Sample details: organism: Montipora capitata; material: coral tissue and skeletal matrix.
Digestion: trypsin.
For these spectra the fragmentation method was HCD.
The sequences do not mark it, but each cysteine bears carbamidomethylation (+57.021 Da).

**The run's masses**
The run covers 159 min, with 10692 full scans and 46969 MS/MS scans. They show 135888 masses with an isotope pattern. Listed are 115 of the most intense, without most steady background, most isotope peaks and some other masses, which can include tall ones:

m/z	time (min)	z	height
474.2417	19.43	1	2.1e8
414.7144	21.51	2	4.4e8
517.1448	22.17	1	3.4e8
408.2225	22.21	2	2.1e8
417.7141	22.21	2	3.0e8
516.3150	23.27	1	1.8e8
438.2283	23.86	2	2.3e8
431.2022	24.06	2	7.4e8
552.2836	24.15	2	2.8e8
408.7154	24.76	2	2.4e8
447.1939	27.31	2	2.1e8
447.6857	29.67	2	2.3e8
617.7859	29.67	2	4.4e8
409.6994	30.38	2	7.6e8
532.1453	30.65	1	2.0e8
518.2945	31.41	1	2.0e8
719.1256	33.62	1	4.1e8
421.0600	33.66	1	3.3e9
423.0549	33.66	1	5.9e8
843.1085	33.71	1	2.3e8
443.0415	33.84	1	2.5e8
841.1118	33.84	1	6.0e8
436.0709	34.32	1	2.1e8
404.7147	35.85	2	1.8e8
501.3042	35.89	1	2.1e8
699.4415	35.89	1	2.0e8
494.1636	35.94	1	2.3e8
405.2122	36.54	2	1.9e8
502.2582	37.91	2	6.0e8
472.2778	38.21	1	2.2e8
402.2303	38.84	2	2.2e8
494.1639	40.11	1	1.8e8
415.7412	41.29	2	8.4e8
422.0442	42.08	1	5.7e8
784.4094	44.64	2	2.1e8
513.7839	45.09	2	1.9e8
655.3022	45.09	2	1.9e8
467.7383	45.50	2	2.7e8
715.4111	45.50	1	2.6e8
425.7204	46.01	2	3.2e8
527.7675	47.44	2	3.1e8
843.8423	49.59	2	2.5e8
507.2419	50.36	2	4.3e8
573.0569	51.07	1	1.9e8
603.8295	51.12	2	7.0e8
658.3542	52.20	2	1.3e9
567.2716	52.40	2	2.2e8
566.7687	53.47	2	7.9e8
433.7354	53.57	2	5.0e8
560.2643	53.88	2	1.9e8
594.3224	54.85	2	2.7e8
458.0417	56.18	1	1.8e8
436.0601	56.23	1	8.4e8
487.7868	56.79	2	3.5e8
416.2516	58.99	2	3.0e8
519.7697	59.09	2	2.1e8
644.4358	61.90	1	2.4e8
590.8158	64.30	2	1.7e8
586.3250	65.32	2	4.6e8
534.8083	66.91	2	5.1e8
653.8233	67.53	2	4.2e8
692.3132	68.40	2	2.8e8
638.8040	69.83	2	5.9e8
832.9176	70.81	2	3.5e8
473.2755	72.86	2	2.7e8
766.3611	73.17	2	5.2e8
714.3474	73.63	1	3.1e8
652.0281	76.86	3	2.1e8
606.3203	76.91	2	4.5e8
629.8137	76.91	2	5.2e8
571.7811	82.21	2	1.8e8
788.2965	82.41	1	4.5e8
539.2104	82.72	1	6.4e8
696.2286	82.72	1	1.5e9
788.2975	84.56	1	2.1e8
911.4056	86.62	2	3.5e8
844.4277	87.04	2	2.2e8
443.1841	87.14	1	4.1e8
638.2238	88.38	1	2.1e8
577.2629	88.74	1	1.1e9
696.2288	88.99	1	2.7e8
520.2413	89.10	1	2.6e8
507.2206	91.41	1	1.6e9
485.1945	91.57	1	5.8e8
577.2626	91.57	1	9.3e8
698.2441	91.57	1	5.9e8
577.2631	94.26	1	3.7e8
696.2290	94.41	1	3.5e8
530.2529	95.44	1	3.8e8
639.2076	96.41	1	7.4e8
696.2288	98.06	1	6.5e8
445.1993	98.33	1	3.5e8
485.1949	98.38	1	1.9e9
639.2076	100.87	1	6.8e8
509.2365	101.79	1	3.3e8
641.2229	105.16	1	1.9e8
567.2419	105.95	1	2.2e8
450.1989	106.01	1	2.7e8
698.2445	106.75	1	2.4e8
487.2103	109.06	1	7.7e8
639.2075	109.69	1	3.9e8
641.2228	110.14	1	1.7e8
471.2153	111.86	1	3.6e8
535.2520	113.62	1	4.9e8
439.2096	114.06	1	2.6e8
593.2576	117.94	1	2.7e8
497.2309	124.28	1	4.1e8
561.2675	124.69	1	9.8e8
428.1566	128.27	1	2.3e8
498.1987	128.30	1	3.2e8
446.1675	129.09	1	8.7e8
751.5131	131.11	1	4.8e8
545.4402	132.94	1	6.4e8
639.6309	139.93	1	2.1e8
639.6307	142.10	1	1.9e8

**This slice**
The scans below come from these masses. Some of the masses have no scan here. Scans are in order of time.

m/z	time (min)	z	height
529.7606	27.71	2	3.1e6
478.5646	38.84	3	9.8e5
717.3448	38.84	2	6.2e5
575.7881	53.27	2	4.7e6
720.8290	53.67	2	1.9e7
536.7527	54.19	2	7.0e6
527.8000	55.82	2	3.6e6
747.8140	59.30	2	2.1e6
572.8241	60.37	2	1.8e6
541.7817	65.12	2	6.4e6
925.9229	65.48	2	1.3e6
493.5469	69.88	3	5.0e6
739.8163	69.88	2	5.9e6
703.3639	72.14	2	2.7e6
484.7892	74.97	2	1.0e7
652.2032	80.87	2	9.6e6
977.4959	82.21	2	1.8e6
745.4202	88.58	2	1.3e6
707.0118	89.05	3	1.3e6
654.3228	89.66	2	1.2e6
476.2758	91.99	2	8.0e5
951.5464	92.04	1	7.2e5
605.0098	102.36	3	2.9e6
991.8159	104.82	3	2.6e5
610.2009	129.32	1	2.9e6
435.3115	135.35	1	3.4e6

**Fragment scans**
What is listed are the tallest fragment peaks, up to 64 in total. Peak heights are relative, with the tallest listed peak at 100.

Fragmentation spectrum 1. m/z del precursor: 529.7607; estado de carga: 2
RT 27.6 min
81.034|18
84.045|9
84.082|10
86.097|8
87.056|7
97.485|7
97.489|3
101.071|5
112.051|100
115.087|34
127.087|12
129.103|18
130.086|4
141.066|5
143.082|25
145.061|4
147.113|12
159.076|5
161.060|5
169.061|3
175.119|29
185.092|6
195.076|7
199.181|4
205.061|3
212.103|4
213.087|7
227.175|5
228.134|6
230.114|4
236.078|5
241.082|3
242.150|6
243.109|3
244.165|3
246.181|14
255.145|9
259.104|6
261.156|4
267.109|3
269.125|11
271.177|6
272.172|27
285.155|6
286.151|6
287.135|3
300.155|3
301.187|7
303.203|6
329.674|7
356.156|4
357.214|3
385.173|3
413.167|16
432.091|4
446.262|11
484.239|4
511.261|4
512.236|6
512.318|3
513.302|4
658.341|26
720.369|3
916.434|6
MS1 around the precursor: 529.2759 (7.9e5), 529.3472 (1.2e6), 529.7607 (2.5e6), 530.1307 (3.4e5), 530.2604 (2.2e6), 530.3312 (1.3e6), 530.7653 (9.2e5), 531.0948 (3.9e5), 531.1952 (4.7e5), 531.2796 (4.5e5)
Call: AASGNPDAEVK
ID confidence: 99%
Annotated peaks: 115.087 a2; 658.341 y6; 143.082 b2; 129.103 y1-H2O; 413.167 internal-PDAE; 246.181 y2; 147.113 y1; 269.125 b4-H2O; 446.262 y4; 84.082 immonium K-NH3; 84.045 immonium E-H2O; 87.056 immonium N; 329.674 y6^2+; 916.434 y9; 512.236 internal-PDAEV; 259.104 internal-SGN; 212.103 b3-H2O; 230.114 b3; 130.086 y1-NH3; 356.156 internal-SGNP; 357.214 y3-H2O; 287.135 b4; 300.155 internal-AEV

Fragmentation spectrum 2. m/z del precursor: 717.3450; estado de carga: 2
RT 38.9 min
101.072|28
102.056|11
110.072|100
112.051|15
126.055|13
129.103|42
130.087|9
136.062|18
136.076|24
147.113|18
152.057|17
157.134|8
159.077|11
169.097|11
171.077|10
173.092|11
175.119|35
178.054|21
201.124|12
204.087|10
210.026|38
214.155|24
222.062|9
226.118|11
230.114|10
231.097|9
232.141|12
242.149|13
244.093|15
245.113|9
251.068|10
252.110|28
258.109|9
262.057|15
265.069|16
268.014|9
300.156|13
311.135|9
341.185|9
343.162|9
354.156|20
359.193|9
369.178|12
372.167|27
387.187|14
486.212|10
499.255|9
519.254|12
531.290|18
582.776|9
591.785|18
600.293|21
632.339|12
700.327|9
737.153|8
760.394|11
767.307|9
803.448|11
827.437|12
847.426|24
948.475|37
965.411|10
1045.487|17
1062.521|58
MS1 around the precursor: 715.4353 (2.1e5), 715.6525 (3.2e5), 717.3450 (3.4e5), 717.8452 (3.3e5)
Call: AYHNTSQINTER
ID confidence: 99%
Annotated peaks: 110.072 immonium H; 1062.521 y9; 948.475 y8; 175.119 y1; 101.072 immonium Q; 372.167 b3; 136.076 immonium Y; 847.426 y7; 600.293 y10^2+; 354.156 b3-H2O; 591.785 y10-NH3^2+; 1045.487 y9-NH3; 519.254 y4; 632.339 y5; 760.394 y6; 102.056 immonium E; 486.212 b4

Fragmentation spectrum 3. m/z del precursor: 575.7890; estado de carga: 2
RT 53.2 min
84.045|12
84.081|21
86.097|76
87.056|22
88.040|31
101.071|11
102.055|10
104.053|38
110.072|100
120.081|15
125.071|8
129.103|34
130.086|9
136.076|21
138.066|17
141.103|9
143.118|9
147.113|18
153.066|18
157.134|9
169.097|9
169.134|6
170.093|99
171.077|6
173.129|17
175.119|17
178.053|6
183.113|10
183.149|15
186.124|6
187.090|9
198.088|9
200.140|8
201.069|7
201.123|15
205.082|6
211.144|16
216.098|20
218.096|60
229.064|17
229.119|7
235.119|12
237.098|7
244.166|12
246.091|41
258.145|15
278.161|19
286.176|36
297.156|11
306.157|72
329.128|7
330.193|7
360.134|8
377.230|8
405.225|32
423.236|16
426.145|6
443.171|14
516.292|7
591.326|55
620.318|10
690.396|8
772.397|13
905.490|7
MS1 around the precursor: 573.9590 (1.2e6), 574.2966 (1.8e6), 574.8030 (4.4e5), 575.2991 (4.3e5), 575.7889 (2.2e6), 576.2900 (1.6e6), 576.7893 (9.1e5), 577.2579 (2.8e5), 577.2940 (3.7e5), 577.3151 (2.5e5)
Call: NMNTVPAHPLG
ID confidence: 99%
Annotated peaks: 110.072 immonium H; 86.097 immonium L/I; 306.157 internal-PAH; 218.096 a2; 591.326 y6; 246.091 b2; 104.053 immonium M; 286.176 y3; 405.225 y4-H2O; 87.056 a1; 229.064 b2-NH3; 423.236 y4; 443.171 b4-H2O; 360.134 b3; 690.396 y7; 516.292 internal-PAHPL; 905.490 y9

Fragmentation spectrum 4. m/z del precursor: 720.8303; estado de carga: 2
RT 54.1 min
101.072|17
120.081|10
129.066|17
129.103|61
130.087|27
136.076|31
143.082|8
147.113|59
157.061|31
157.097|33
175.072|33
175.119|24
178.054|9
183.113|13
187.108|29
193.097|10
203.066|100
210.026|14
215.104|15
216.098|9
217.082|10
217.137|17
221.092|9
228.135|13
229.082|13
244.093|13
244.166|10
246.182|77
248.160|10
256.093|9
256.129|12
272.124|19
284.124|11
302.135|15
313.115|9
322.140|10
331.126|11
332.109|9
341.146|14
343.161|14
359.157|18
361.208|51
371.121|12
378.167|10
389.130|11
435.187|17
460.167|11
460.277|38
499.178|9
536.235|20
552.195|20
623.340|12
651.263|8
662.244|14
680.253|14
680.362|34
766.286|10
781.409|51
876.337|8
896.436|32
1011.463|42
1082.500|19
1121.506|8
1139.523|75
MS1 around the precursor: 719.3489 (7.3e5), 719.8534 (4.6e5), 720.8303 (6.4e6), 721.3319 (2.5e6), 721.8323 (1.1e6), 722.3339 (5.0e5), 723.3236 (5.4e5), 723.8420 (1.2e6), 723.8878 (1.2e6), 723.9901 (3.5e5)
Call: SDVGADDTGYVN[Deamidated]VK
ID confidence: 99%
Annotated peaks: 203.066 b2; 246.182 y2; 1139.523 y11; 129.103 y1-H2O; 147.113 y1; 781.409 y7; 361.208 y3; 1011.463 y9; 460.277 y4; 680.362 y6; 157.097 internal-VG; 175.072 a2; 896.436 y8; 136.076 immonium Y; 187.108 internal-DV-CO; 130.087 y1-NH3; 1082.500 y10; 272.124 internal-DVG; 359.157 b4; 101.072 internal-GA-CO; 129.066 internal-GA; 435.187 internal-GYVN[Deamidated]; 302.135 b3; 215.104 internal-DV; 343.161 internal-DVGA; 341.146 b4-H2O; 228.135 internal-VGA; 244.093 internal-GAD; 623.340 y5; 284.124 b3-H2O; 389.130 internal-DDTG; 193.097 internal-GY-CO; 378.167 internal-YVN[Deamidated]; 217.082 internal-DT; 322.140 internal-TGY; 332.109 internal-DDT; 221.092 internal-GY; 1121.506 y11-H2O

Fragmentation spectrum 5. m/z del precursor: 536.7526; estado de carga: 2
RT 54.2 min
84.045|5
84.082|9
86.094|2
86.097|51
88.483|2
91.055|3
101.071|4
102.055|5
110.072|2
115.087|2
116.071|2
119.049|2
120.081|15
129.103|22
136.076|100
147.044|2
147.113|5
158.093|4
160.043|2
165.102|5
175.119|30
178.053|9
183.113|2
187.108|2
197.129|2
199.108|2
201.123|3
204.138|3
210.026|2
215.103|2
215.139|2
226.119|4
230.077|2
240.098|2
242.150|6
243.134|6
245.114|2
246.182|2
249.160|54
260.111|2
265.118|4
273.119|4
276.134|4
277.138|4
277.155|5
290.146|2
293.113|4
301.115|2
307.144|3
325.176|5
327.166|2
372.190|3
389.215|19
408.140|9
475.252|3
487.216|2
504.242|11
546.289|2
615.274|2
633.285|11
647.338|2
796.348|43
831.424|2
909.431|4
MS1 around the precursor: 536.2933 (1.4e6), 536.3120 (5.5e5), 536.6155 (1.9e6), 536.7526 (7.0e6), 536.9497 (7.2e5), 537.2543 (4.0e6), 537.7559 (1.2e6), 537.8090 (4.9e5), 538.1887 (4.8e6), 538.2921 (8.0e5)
Call: YIYEDVDR
ID confidence: 99%
Annotated peaks: 136.076 immonium Y; 249.160 a2; 86.097 immonium L/I; 796.348 y6; 175.119 y1; 389.215 y3; 633.285 y5; 504.242 y4; 408.140 internal-YED; 84.045 immonium E-H2O; 277.155 b2; 102.055 immonium E; 293.113 internal-YE; 273.119 y2-NH3; 265.118 internal-YE-CO; 909.431 y7; 158.093 y1-NH3; 372.190 y3-NH3; 187.108 internal-DV-CO; 290.146 y2; 615.274 y5-H2O; 487.216 y4-NH3; 215.103 internal-DV

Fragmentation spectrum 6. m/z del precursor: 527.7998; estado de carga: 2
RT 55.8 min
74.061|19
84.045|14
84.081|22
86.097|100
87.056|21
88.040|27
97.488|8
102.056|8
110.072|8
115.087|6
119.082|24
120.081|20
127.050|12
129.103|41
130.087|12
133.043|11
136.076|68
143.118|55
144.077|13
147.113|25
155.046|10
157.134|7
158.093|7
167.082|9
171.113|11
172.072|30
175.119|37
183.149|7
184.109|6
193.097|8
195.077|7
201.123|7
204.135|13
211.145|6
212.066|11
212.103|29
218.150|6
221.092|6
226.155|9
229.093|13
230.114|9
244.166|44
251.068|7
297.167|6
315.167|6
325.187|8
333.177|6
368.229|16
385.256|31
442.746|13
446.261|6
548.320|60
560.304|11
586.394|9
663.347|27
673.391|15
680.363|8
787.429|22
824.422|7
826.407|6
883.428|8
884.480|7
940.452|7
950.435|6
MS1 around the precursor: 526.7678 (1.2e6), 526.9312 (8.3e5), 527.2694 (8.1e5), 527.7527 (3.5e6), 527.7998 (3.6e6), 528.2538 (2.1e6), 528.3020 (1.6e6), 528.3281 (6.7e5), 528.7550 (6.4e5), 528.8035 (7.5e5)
Call: GLPNLNTTPK
ID confidence: 99%
Annotated peaks: 86.097 immonium L/I; 143.118 a2; 244.166 y2; 129.103 y1-H2O; 147.113 y1; 787.429 y7; 84.081 immonium K-NH3; 87.056 immonium N; 74.061 immonium T; 673.391 y6; 442.746 y8^2+; 130.087 y1-NH3; 171.113 b2; 560.304 y5; 226.155 y2-H2O; 325.187 internal-LPN; 884.480 y8; 446.261 y4
Likely interfering peptide: NGGYDYPLR, 2+, precursor 527.75. Ions: 172.072 b2; 175.119 y1; 229.093 b3; 385.256 y3; 548.320 y4; 663.347 y5; 826.407 y6; 883.428 y7; 940.452 y8

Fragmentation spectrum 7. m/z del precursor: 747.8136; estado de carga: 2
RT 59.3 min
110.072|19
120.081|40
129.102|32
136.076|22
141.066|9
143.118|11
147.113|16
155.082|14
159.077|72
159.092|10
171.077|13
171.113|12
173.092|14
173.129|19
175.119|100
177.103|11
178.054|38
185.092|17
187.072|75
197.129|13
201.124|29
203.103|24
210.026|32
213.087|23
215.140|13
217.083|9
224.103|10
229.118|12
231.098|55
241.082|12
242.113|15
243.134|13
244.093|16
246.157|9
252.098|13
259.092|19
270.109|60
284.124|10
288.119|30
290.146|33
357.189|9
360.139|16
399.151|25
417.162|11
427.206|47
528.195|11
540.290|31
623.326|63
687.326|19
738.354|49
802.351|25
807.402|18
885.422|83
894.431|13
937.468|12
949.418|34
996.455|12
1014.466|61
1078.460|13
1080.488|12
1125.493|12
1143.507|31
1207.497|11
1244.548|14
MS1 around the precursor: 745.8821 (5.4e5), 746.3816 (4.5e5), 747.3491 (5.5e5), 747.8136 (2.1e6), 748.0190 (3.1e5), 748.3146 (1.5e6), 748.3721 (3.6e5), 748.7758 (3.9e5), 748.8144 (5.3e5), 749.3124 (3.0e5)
Call: DATEEFDM[Oxidation]LHDR
ID confidence: 99%
Annotated peaks: 175.119 y1; 885.422 y7-CH4SO; 187.072 b2; 159.077 a2; 623.326 y5-CH4SO; 1014.466 y8-CH4SO; 270.109 b3-H2O; 231.098 internal-TE; 738.354 y6-CH4SO; 427.206 y3; 120.081 immonium F; 949.418 y7; 290.146 y2; 1143.507 y9-CH4SO; 540.290 y4; 288.119 b3; 399.151 b4-H2O; 802.351 y6; 203.103 internal-TE-CO; 213.087 internal-TE-H2O; 110.072 immonium H; 259.092 internal-EE; 687.326 y5; 360.139 internal-TEE; 1244.548 y10-CH4SO; 173.092 internal-AT; 155.082 internal-AT-H2O; 1078.460 y8; 241.082 internal-EE-H2O; 417.162 b4; 528.195 b5-H2O; 1207.497 y9

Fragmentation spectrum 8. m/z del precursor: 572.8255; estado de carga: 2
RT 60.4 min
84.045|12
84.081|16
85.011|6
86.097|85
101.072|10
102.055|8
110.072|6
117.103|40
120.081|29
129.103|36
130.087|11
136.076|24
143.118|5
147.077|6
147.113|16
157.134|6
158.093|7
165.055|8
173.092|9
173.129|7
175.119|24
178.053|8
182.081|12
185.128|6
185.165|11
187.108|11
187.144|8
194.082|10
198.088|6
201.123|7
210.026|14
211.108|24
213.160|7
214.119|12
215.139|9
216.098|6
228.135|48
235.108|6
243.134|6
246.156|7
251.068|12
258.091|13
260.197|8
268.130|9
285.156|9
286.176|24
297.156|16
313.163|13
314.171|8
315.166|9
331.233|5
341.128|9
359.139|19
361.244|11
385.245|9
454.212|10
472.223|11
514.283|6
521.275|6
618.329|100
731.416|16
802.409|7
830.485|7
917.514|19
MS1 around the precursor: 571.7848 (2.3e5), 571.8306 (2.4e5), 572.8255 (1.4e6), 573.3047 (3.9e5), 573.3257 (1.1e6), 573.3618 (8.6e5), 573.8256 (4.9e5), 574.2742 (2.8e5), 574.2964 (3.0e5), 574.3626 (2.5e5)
Call: VQSVIPCTIK
ID confidence: 99%
Annotated peaks: 618.329 y5; 86.097 immonium L/I; 228.135 b2; 129.103 y1-H2O; 211.108 b2-NH3; 917.514 y8; 359.139 internal-PCT; 84.081 immonium K-NH3; 147.113 y1; 297.156 b3-H2O; 731.416 y6; 258.091 internal-PC; 84.045 immonium Q-NH3; 130.087 y1-NH3; 187.108 internal-SV; 185.165 internal-VI-CO; 472.223 internal-IPCT; 361.244 y3; 101.072 immonium Q; 341.128 internal-PCT-H2O; 215.139 internal-TI; 315.166 b3; 260.197 y2; 187.144 internal-TI-CO; 213.160 internal-VI; 830.485 y7; 216.098 internal-QS; 521.275 y4; 514.283 y9-H2O^2+; 198.088 internal-QS-H2O

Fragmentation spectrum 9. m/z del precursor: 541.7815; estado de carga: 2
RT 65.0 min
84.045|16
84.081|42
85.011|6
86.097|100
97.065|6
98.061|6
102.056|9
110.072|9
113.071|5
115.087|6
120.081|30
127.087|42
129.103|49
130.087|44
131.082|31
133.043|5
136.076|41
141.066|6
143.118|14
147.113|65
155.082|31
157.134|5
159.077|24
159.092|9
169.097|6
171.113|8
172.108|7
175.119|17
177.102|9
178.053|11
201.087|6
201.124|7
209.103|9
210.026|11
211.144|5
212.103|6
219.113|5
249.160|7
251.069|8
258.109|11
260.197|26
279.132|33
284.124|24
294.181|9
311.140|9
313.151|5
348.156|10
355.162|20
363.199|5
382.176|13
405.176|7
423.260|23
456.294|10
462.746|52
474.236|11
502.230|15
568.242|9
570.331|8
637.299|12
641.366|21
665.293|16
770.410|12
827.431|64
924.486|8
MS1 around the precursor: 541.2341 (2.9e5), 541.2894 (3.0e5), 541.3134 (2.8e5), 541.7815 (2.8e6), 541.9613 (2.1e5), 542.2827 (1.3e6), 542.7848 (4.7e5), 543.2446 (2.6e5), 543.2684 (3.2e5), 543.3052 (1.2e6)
Call: TGPGEAFYIK
ID confidence: 99%
Annotated peaks: 86.097 immonium L/I; 147.113 y1; 827.431 y7; 462.746 y8^2+; 129.103 y1-H2O; 130.087 y1-NH3; 84.081 immonium K-NH3; 127.087 internal-GP-CO; 136.076 immonium Y; 155.082 internal-GP; 131.082 a2; 120.081 immonium F; 260.197 y2; 284.124 internal-PGE; 159.077 b2; 423.260 y3; 641.366 y5; 355.162 internal-PGEA; 665.293 internal-PGEAFY; 84.045 immonium E-H2O; 502.230 internal-PGEAF; 382.176 internal-AFY; 770.410 y6; 258.109 internal-GEA; 348.156 internal-EAF; 311.140 internal-FY; 102.056 immonium E; 924.486 y8; 570.331 y4; 405.176 internal-GEAF; 212.103 internal-GPG; 141.066 b2-H2O; 201.087 internal-EA; 219.113 internal-AF; 313.151 b4

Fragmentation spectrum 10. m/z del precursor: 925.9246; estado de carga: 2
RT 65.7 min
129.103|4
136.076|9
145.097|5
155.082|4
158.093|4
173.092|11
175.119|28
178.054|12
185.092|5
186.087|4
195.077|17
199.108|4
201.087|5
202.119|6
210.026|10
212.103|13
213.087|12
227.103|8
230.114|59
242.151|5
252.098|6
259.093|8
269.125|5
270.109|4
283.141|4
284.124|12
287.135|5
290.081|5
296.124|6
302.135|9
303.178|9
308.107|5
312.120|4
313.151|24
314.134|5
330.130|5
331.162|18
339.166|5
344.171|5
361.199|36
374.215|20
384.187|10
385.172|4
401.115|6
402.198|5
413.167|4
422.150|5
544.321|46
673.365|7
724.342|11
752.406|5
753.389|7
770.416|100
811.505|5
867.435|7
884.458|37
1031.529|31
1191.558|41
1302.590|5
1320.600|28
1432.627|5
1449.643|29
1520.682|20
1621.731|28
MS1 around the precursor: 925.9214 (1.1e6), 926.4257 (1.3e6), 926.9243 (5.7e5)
Call: TQTAEECFNPEGLAQR
ID confidence: 99%
Annotated peaks: 770.416 y7; 230.114 b2; 544.321 y5; 1191.558 y10; 884.458 y8; 1031.529 y9; 1449.643 y12; 175.119 y1; 1320.600 y11; 1621.731 y14; 313.151 b3-H2O; 374.215 y3; 1520.682 y13; 331.162 b3; 212.103 b2-H2O; 213.087 b2-NH3; 284.124 internal-PEG; 173.092 internal-TA; 384.187 b4-H2O; 303.178 y2; 302.135 internal-TAE; 227.103 internal-PE; 259.093 internal-EE; 867.435 y8-NH3; 753.389 y7-NH3; 673.365 y6; 202.119 a2; 402.198 b4; 308.107 internal-CF; 330.130 internal-AEE; 422.150 internal-CFN; 1302.590 y11-H2O; 145.097 internal-TA-CO; 201.087 internal-AE; 752.406 y7-H2O; 314.134 b3-NH3; 290.081 internal-EC; 1432.627 y12-NH3; 242.151 internal-GLA; 385.172 b4-NH3; 312.120 internal-AEE-H2O; 155.082 internal-TA-H2O; 158.093 y1-NH3; 199.108 internal-PE-CO

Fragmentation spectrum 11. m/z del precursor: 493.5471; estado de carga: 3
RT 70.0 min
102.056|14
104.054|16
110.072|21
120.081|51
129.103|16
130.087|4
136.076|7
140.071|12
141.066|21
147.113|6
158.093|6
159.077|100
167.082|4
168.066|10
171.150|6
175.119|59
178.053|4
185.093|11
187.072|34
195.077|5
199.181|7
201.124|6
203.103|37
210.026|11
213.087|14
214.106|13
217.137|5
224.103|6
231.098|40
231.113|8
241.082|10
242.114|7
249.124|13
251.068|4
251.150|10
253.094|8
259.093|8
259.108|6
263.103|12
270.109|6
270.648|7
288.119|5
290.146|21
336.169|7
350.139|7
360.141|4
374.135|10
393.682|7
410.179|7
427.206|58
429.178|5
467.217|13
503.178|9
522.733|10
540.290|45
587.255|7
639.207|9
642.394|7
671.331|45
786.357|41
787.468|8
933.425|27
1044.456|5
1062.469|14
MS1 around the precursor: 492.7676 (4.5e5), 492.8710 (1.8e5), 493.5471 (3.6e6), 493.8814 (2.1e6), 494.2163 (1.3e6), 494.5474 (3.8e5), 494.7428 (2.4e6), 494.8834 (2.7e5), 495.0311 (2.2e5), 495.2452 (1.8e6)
Relative to scan 7, this peptide measures about 15.99 Da lighter. Recurring here: scan 7's b2, b3, y1, y2, y3 and y4. Shifted by that mass: that scan's y5 to 671.331, y6 to 786.357, y7 to 933.425, y8 to 1062.469.
Call: DATEEFDMLHDR
ID confidence: 99%
Annotated peaks: 159.077 a2; 175.119 y1; 427.206 y3; 120.081 immonium F; 540.290 y4; 671.331 y5; 786.357 y6; 231.098 internal-TE; 203.103 internal-TE-CO; 187.072 b2; 933.425 y7; 290.146 y2; 110.072 immonium H; 104.054 immonium M; 213.087 internal-TE-H2O; 102.056 immonium E; 1062.469 y8; 214.106 y3^2+; 467.217 y7^2+; 263.103 internal-FD; 522.733 y8-H2O^2+; 241.082 internal-EE-H2O; 251.150 internal-LH; 259.093 internal-EE; 253.094 internal-HD; 336.169 y5^2+; 393.682 y6^2+; 410.179 y3-NH3; 587.255 y9-H2O^2+; 270.648 y4^2+; 270.109 b3-H2O; 158.093 y1-NH3; 1044.456 y8-H2O; 288.119 b3; 360.141 internal-TEE

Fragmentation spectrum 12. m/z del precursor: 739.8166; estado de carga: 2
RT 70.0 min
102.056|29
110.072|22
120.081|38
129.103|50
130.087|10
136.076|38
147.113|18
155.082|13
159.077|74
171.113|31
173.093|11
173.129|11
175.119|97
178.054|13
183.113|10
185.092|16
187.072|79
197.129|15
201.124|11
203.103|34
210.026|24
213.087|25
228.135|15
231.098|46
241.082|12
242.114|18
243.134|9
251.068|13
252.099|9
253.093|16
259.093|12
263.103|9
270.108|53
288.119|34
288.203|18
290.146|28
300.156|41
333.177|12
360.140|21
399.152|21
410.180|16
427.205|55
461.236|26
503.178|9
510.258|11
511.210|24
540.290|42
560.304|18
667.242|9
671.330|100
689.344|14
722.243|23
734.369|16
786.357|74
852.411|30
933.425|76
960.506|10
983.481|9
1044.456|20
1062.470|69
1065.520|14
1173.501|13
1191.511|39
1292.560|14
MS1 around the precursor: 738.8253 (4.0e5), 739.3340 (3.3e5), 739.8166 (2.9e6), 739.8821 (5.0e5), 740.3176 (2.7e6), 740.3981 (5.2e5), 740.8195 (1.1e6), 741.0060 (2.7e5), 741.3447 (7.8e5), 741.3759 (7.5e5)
The same neutral mass as scan 11, at another charge and at about the same time. Shared peaks include that scan's y1, y2, y3, y4, y5, y6, y7 and y8.
Call: DATEEFDMLHDR
ID confidence: 99%
Annotated peaks: 671.330 y5; 175.119 y1; 187.072 b2; 933.425 y7; 159.077 a2; 786.357 y6; 1062.470 y8; 427.205 y3; 270.108 b3-H2O; 231.098 internal-TE; 540.290 y4; 1191.511 y9; 120.081 immonium F; 288.119 b3; 203.103 internal-TE-CO; 102.056 immonium E; 290.146 y2; 213.087 internal-TE-H2O; 110.072 immonium H; 399.152 b4-H2O; 360.140 internal-TEE; 1044.456 y8-H2O; 410.180 y3-NH3; 253.093 internal-HD; 1292.560 y10; 1173.501 y9-H2O; 155.082 internal-AT-H2O; 241.082 internal-EE-H2O; 259.093 internal-EE; 173.093 internal-AT; 263.103 internal-FD

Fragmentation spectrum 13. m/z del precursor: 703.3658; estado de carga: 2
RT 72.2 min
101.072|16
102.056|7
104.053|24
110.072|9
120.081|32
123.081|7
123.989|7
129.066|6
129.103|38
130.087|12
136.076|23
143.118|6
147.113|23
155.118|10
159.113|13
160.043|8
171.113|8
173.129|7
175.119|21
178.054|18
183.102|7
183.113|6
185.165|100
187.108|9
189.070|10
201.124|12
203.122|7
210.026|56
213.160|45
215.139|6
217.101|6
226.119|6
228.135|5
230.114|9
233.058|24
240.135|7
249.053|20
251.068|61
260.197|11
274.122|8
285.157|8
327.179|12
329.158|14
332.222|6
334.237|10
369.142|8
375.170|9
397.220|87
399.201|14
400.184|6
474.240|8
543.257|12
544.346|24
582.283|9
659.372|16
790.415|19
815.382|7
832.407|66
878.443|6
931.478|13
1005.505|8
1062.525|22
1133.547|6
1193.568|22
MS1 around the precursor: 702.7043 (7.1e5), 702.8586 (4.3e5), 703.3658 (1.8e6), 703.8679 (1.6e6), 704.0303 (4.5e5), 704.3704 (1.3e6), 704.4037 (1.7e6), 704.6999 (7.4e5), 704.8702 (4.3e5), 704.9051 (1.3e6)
Call: IVMGSQMDGNLLK
ID confidence: 99%
Annotated peaks: 185.165 a2; 213.160 b2; 129.103 y1-H2O; 544.346 y5; 104.053 immonium M; 147.113 y1; 1062.525 y10; 1193.568 y11; 790.415 y7; 659.372 y6; 101.072 immonium Q; 130.087 y1-NH3; 260.197 y2; 375.170 internal-VMGS; 1005.505 y9; 285.157 internal-GNL; 400.184 internal-DGNL

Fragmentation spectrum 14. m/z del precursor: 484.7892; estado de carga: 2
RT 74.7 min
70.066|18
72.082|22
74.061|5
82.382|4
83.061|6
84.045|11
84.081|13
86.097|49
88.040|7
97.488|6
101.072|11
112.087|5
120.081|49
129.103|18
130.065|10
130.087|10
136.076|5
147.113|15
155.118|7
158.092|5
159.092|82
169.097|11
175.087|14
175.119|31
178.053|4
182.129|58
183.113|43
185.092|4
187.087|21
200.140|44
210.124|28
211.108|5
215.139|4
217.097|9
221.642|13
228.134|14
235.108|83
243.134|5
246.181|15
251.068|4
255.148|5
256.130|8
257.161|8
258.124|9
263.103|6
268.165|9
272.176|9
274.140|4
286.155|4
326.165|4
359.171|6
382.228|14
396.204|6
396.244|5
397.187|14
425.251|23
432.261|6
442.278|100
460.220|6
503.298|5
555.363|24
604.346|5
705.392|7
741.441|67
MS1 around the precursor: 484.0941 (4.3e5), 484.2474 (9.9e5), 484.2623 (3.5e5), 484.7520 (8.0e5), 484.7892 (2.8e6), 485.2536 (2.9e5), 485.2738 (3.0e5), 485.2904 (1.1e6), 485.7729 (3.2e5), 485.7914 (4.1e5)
Call: QVWLPAVR
ID confidence: 98%
Annotated peaks: 442.278 y4; 159.092 immonium W; 741.441 y6; 86.097 immonium L/I; 200.140 a2; 175.119 y1; 210.124 b2-H2O; 555.363 y5; 425.251 y4-NH3; 72.082 immonium V; 70.066 immonium P; 397.187 b3-NH3; 228.134 b2; 221.642 y4^2+; 101.072 a1; 84.045 immonium Q-NH3; 169.097 internal-PA; 268.165 internal-PAV; 257.161 y2-NH3; 396.204 b3-H2O; 158.092 y1-NH3; 211.108 b2-NH3; 112.087 immonium R-NH3; 286.155 internal-VW

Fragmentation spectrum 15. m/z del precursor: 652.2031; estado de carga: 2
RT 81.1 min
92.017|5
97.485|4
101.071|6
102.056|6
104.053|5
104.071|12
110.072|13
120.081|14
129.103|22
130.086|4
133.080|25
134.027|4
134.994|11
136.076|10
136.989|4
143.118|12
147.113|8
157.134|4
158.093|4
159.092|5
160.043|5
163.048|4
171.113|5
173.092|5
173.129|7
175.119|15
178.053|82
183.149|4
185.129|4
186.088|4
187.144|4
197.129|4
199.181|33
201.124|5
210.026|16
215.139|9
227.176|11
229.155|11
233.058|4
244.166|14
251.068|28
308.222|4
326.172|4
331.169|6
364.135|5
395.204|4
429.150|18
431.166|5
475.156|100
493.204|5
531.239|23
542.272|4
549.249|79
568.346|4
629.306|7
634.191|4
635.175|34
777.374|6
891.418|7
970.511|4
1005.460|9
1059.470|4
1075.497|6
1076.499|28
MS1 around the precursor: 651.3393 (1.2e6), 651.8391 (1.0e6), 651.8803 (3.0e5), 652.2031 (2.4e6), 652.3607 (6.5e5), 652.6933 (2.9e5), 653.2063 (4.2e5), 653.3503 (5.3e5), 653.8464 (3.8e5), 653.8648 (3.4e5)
Call: no reliable match

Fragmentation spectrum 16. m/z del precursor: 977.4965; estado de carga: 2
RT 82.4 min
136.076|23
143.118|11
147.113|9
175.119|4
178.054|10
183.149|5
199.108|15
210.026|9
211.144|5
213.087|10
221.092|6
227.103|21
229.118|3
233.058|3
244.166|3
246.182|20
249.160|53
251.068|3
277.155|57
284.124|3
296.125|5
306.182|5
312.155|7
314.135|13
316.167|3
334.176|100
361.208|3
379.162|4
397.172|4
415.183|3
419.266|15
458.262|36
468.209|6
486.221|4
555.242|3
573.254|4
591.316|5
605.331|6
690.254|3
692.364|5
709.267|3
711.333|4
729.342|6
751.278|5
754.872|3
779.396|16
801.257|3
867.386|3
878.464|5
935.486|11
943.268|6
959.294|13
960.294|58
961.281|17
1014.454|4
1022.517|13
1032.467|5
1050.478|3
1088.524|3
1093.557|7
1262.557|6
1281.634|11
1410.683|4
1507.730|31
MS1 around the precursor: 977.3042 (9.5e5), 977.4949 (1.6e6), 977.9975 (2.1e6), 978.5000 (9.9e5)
Call: LYGIPESTASGVSSFPDVK
ID confidence: 99%
Annotated peaks: 334.176 b3; 277.155 b2; 249.160 a2; 458.262 y4; 1507.730 y15; 136.076 immonium Y; 227.103 internal-PE; 246.182 y2; 779.396 y7; 199.108 internal-PE-CO; 314.135 internal-PES; 1022.517 y10; 1281.634 y13; 935.486 y9; 213.087 internal-PD; 147.113 y1; 1093.557 y11; 312.155 internal-PDV; 221.092 internal-YG; 605.331 y5; 306.182 a3; 183.149 internal-IP-CO; 211.144 internal-IP; 878.464 y8; 296.125 internal-PES-H2O; 692.364 y6; 486.221 internal-PESTA; 1410.683 y14; 573.254 internal-PESTAS; 316.167 b3-H2O; 415.183 internal-PEST; 361.208 y3

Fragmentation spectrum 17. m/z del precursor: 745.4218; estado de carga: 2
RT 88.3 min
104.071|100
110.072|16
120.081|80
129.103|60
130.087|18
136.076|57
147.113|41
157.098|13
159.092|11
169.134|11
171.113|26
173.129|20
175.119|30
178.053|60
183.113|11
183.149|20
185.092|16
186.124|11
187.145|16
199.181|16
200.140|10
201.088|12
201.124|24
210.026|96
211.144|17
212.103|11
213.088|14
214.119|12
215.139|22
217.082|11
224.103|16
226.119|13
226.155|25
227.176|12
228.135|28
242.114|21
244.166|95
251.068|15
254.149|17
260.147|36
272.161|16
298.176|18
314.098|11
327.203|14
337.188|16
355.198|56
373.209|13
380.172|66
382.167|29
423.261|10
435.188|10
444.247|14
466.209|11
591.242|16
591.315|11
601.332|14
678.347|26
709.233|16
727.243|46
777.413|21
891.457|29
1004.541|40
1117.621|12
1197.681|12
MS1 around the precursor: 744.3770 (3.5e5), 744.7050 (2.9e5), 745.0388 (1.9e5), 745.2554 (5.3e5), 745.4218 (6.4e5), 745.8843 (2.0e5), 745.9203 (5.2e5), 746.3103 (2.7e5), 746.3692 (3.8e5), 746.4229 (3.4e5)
Call: LGTTLLNVSFAEPK
ID confidence: 99%
Annotated peaks: 244.166 y2; 120.081 immonium F; 129.103 y1-H2O; 355.198 b4-H2O; 147.113 y1; 1004.541 y9; 891.457 y8; 678.347 y6; 171.113 b2; 226.155 y2-H2O; 777.413 y7; 130.087 y1-NH3; 254.149 b3-H2O; 272.161 b3; 601.332 y11-NH3^2+; 444.247 y4; 327.203 internal-LNV; 373.209 b4; 1117.621 b11; 591.315 y5; 435.188 internal-SFAE

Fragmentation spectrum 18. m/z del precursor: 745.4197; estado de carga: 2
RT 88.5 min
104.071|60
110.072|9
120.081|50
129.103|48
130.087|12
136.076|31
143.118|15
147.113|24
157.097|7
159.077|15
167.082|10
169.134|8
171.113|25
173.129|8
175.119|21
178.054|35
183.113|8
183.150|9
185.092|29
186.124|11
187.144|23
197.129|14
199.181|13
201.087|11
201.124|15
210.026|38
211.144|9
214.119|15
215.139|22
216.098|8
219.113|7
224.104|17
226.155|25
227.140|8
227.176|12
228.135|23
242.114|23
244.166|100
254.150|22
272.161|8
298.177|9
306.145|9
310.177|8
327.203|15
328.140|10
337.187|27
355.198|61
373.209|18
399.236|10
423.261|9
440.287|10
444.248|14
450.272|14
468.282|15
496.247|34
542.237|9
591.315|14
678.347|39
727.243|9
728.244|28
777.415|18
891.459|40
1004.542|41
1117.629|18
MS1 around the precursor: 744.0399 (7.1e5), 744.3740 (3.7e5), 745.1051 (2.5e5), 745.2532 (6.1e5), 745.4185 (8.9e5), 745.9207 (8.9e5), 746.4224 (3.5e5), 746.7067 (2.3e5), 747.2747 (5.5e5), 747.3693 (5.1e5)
Same precursor as scan 17 and at about the same time. Shared peaks include that scan's y1, y2, y4, y5, y6, y7, y8 and y9.
Call: LGTTLLNVSFAEPK
ID confidence: 99%
Annotated peaks: 244.166 y2; 355.198 b4-H2O; 120.081 immonium F; 129.103 y1-H2O; 1004.542 y9; 891.459 y8; 678.347 y6; 226.155 y2-H2O; 171.113 b2; 147.113 y1; 228.135 internal-LN; 187.144 internal-TL-CO; 215.139 internal-TL; 254.150 b3-H2O; 373.209 b4; 1117.629 b11; 777.415 y7; 327.203 internal-LNV; 143.118 a2; 159.077 internal-GT; 214.119 internal-NV; 468.282 b5-H2O; 591.315 y5; 197.129 internal-TL-H2O; 444.248 y4; 199.181 internal-LL-CO; 227.176 internal-LL; 130.087 y1-NH3; 186.124 internal-NV-CO; 201.087 internal-AE; 440.287 internal-LLNV; 306.145 internal-SFA; 272.161 b3; 227.140 y2-NH3; 219.113 internal-FA

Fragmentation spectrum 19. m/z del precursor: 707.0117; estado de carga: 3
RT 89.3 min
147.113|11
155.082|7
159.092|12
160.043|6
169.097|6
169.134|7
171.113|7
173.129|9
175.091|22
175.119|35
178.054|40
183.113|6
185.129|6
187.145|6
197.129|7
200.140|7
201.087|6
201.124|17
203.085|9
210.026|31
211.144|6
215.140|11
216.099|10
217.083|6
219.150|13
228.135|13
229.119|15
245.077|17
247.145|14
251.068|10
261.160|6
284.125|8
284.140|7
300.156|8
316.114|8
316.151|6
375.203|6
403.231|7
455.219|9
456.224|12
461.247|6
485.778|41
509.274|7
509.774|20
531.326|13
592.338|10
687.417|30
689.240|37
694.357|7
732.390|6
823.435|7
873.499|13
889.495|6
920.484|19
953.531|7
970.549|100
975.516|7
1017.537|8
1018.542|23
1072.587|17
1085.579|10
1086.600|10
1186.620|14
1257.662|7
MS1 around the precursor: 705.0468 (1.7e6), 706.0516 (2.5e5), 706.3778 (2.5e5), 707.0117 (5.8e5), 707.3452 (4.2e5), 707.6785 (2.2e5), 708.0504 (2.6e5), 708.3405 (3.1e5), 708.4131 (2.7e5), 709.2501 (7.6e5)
Call: AMQSSLDEATDPWGVKVER
ID confidence: 99%
Annotated peaks: 970.549 y8; 485.778 y8^2+; 175.119 y1; 687.417 y6; 175.091 a2; 1186.620 y10; 873.499 y7; 531.326 y4; 159.092 immonium W; 1085.579 y9; 203.085 b2; 316.114 internal-DEA; 403.231 y3; 953.531 y8-NH3; 1257.662 y11; 316.151 internal-SLD

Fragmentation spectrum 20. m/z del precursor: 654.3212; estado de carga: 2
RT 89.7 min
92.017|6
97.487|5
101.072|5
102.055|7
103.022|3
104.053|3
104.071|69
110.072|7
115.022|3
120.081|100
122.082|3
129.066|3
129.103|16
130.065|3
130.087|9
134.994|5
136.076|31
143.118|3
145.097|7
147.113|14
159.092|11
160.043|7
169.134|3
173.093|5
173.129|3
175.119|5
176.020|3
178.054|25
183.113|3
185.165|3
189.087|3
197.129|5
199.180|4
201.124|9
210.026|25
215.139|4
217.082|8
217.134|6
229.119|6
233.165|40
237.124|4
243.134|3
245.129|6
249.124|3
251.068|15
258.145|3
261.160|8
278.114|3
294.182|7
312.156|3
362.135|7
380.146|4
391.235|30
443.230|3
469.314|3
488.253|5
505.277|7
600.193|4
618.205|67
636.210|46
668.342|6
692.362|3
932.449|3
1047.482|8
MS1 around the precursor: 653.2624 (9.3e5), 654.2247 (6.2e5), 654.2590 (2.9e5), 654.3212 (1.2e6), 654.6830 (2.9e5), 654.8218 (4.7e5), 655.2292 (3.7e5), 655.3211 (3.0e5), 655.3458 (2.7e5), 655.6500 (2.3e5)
Call: FLDTYYNPFK
ID confidence: 99%
Annotated peaks: 120.081 immonium F; 233.165 a2; 136.076 immonium Y; 391.235 y3; 129.103 y1-H2O; 147.113 y1; 130.087 y1-NH3; 1047.482 y8; 261.160 b2; 505.277 y4; 294.182 y2; 362.135 internal-DTY-H2O; 668.342 y5; 488.253 y4-NH3; 380.146 internal-DTY; 932.449 y7

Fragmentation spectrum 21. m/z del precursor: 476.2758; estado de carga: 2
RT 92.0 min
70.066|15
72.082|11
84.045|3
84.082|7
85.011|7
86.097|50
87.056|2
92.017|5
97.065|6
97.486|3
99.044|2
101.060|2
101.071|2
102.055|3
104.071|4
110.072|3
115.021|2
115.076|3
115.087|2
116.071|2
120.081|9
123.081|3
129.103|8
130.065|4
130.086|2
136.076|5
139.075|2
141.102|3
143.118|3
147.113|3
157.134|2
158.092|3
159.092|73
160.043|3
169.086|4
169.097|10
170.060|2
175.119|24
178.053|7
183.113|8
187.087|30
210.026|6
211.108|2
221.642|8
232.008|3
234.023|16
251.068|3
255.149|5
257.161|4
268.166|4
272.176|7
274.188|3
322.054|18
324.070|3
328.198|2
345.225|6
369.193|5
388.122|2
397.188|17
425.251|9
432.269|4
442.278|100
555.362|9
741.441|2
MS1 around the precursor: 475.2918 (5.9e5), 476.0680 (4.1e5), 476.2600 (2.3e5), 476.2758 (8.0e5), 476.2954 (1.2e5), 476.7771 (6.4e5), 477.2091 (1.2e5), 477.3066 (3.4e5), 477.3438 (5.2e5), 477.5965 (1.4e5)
Against scan 14, the neutral mass is about 17.03 Da lighter. Shared peaks include scan 14's y1, y4, y4^2+, y5 and y6. Moved by the same mass: that scan's b2 to 211.108.
Call: [Gln->pyro-Glu]-QVWLPAVR
ID confidence: 99%
Annotated peaks: 442.278 y4; 159.092 immonium W; 86.097 immonium L/I; 175.119 y1; 397.188 b3; 70.066 immonium P; 72.082 immonium V; 169.097 internal-PA; 555.362 y5; 425.251 y4-NH3; 221.642 y4^2+; 183.113 a2; 345.225 y3; 369.193 a3; 268.166 internal-PAV; 257.161 y2-NH3; 141.102 internal-PA-CO; 274.188 y2; 84.045 a1; 158.092 y1-NH3; 741.441 y6; 328.198 y3-NH3; 101.071 immonium Q; 211.108 b2

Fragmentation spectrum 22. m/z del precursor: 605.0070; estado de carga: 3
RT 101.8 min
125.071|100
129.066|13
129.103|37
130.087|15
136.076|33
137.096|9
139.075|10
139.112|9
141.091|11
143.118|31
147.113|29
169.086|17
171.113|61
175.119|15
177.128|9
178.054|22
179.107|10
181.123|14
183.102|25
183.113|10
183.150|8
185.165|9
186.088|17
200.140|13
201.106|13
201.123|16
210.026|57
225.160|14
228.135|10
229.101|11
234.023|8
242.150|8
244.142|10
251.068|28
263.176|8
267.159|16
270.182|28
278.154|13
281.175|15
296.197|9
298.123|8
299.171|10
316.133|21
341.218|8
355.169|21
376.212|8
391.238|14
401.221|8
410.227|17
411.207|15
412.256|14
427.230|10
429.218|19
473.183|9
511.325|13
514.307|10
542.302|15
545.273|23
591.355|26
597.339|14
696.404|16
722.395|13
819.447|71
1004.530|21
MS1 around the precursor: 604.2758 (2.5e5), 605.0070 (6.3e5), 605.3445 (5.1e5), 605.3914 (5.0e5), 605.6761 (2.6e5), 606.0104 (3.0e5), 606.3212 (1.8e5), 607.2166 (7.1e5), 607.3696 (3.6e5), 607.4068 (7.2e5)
Call: GAALNAVIIAEEPREEK with an M+3 precursor
ID confidence: 35%
Annotated peaks: 129.103 y1-H2O; 147.113 y1; 130.087 y1-NH3; 597.339 b7; 129.066 b2; 427.230 b5

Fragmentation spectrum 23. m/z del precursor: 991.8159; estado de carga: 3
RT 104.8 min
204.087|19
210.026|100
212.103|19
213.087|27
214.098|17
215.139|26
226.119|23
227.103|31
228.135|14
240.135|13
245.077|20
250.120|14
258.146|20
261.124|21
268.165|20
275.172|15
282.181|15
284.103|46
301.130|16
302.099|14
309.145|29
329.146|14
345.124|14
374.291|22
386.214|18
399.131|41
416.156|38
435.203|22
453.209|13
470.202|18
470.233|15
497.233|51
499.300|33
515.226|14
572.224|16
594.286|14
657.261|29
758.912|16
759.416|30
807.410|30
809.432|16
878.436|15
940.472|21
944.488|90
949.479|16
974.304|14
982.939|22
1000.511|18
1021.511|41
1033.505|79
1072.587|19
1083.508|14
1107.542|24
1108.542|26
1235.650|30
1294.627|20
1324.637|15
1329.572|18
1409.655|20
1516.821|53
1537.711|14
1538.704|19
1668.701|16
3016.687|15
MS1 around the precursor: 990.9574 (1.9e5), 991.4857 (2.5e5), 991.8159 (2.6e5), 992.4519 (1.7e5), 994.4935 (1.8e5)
Call: not identified

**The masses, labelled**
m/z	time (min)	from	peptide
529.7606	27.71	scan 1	AASGNPDAEVK
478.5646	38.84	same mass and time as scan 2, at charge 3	AYHNTSQINTER
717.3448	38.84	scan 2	AYHNTSQINTER
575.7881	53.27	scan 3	NMNTVPAHPLG
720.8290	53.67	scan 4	SDVGADDTGYVN[Deamidated]VK
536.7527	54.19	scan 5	YIYEDVDR
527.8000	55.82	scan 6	GLPNLNTTPK
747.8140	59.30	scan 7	DATEEFDM[Oxidation]LHDR
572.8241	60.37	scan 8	VQSVIPCTIK
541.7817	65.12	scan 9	TGPGEAFYIK
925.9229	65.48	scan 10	TQTAEECFNPEGLAQR
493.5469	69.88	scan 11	DATEEFDMLHDR
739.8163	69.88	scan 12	DATEEFDMLHDR
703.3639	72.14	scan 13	IVMGSQMDGNLLK
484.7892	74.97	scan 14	QVWLPAVR
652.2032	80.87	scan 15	unknown
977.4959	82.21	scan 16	LYGIPESTASGVSSFPDVK
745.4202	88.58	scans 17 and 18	LGTTLLNVSFAEPK
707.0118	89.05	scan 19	AMQSSLDEATDPWGVKVER
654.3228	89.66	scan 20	FLDTYYNPFK
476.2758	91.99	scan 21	[Gln->pyro-Glu]-QVWLPAVR
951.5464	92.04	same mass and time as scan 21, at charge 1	[Gln->pyro-Glu]-QVWLPAVR
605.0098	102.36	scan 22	GAALNAVIIAEEPREEK with an M+3 precursor (only a guess)
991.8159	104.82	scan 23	unknown
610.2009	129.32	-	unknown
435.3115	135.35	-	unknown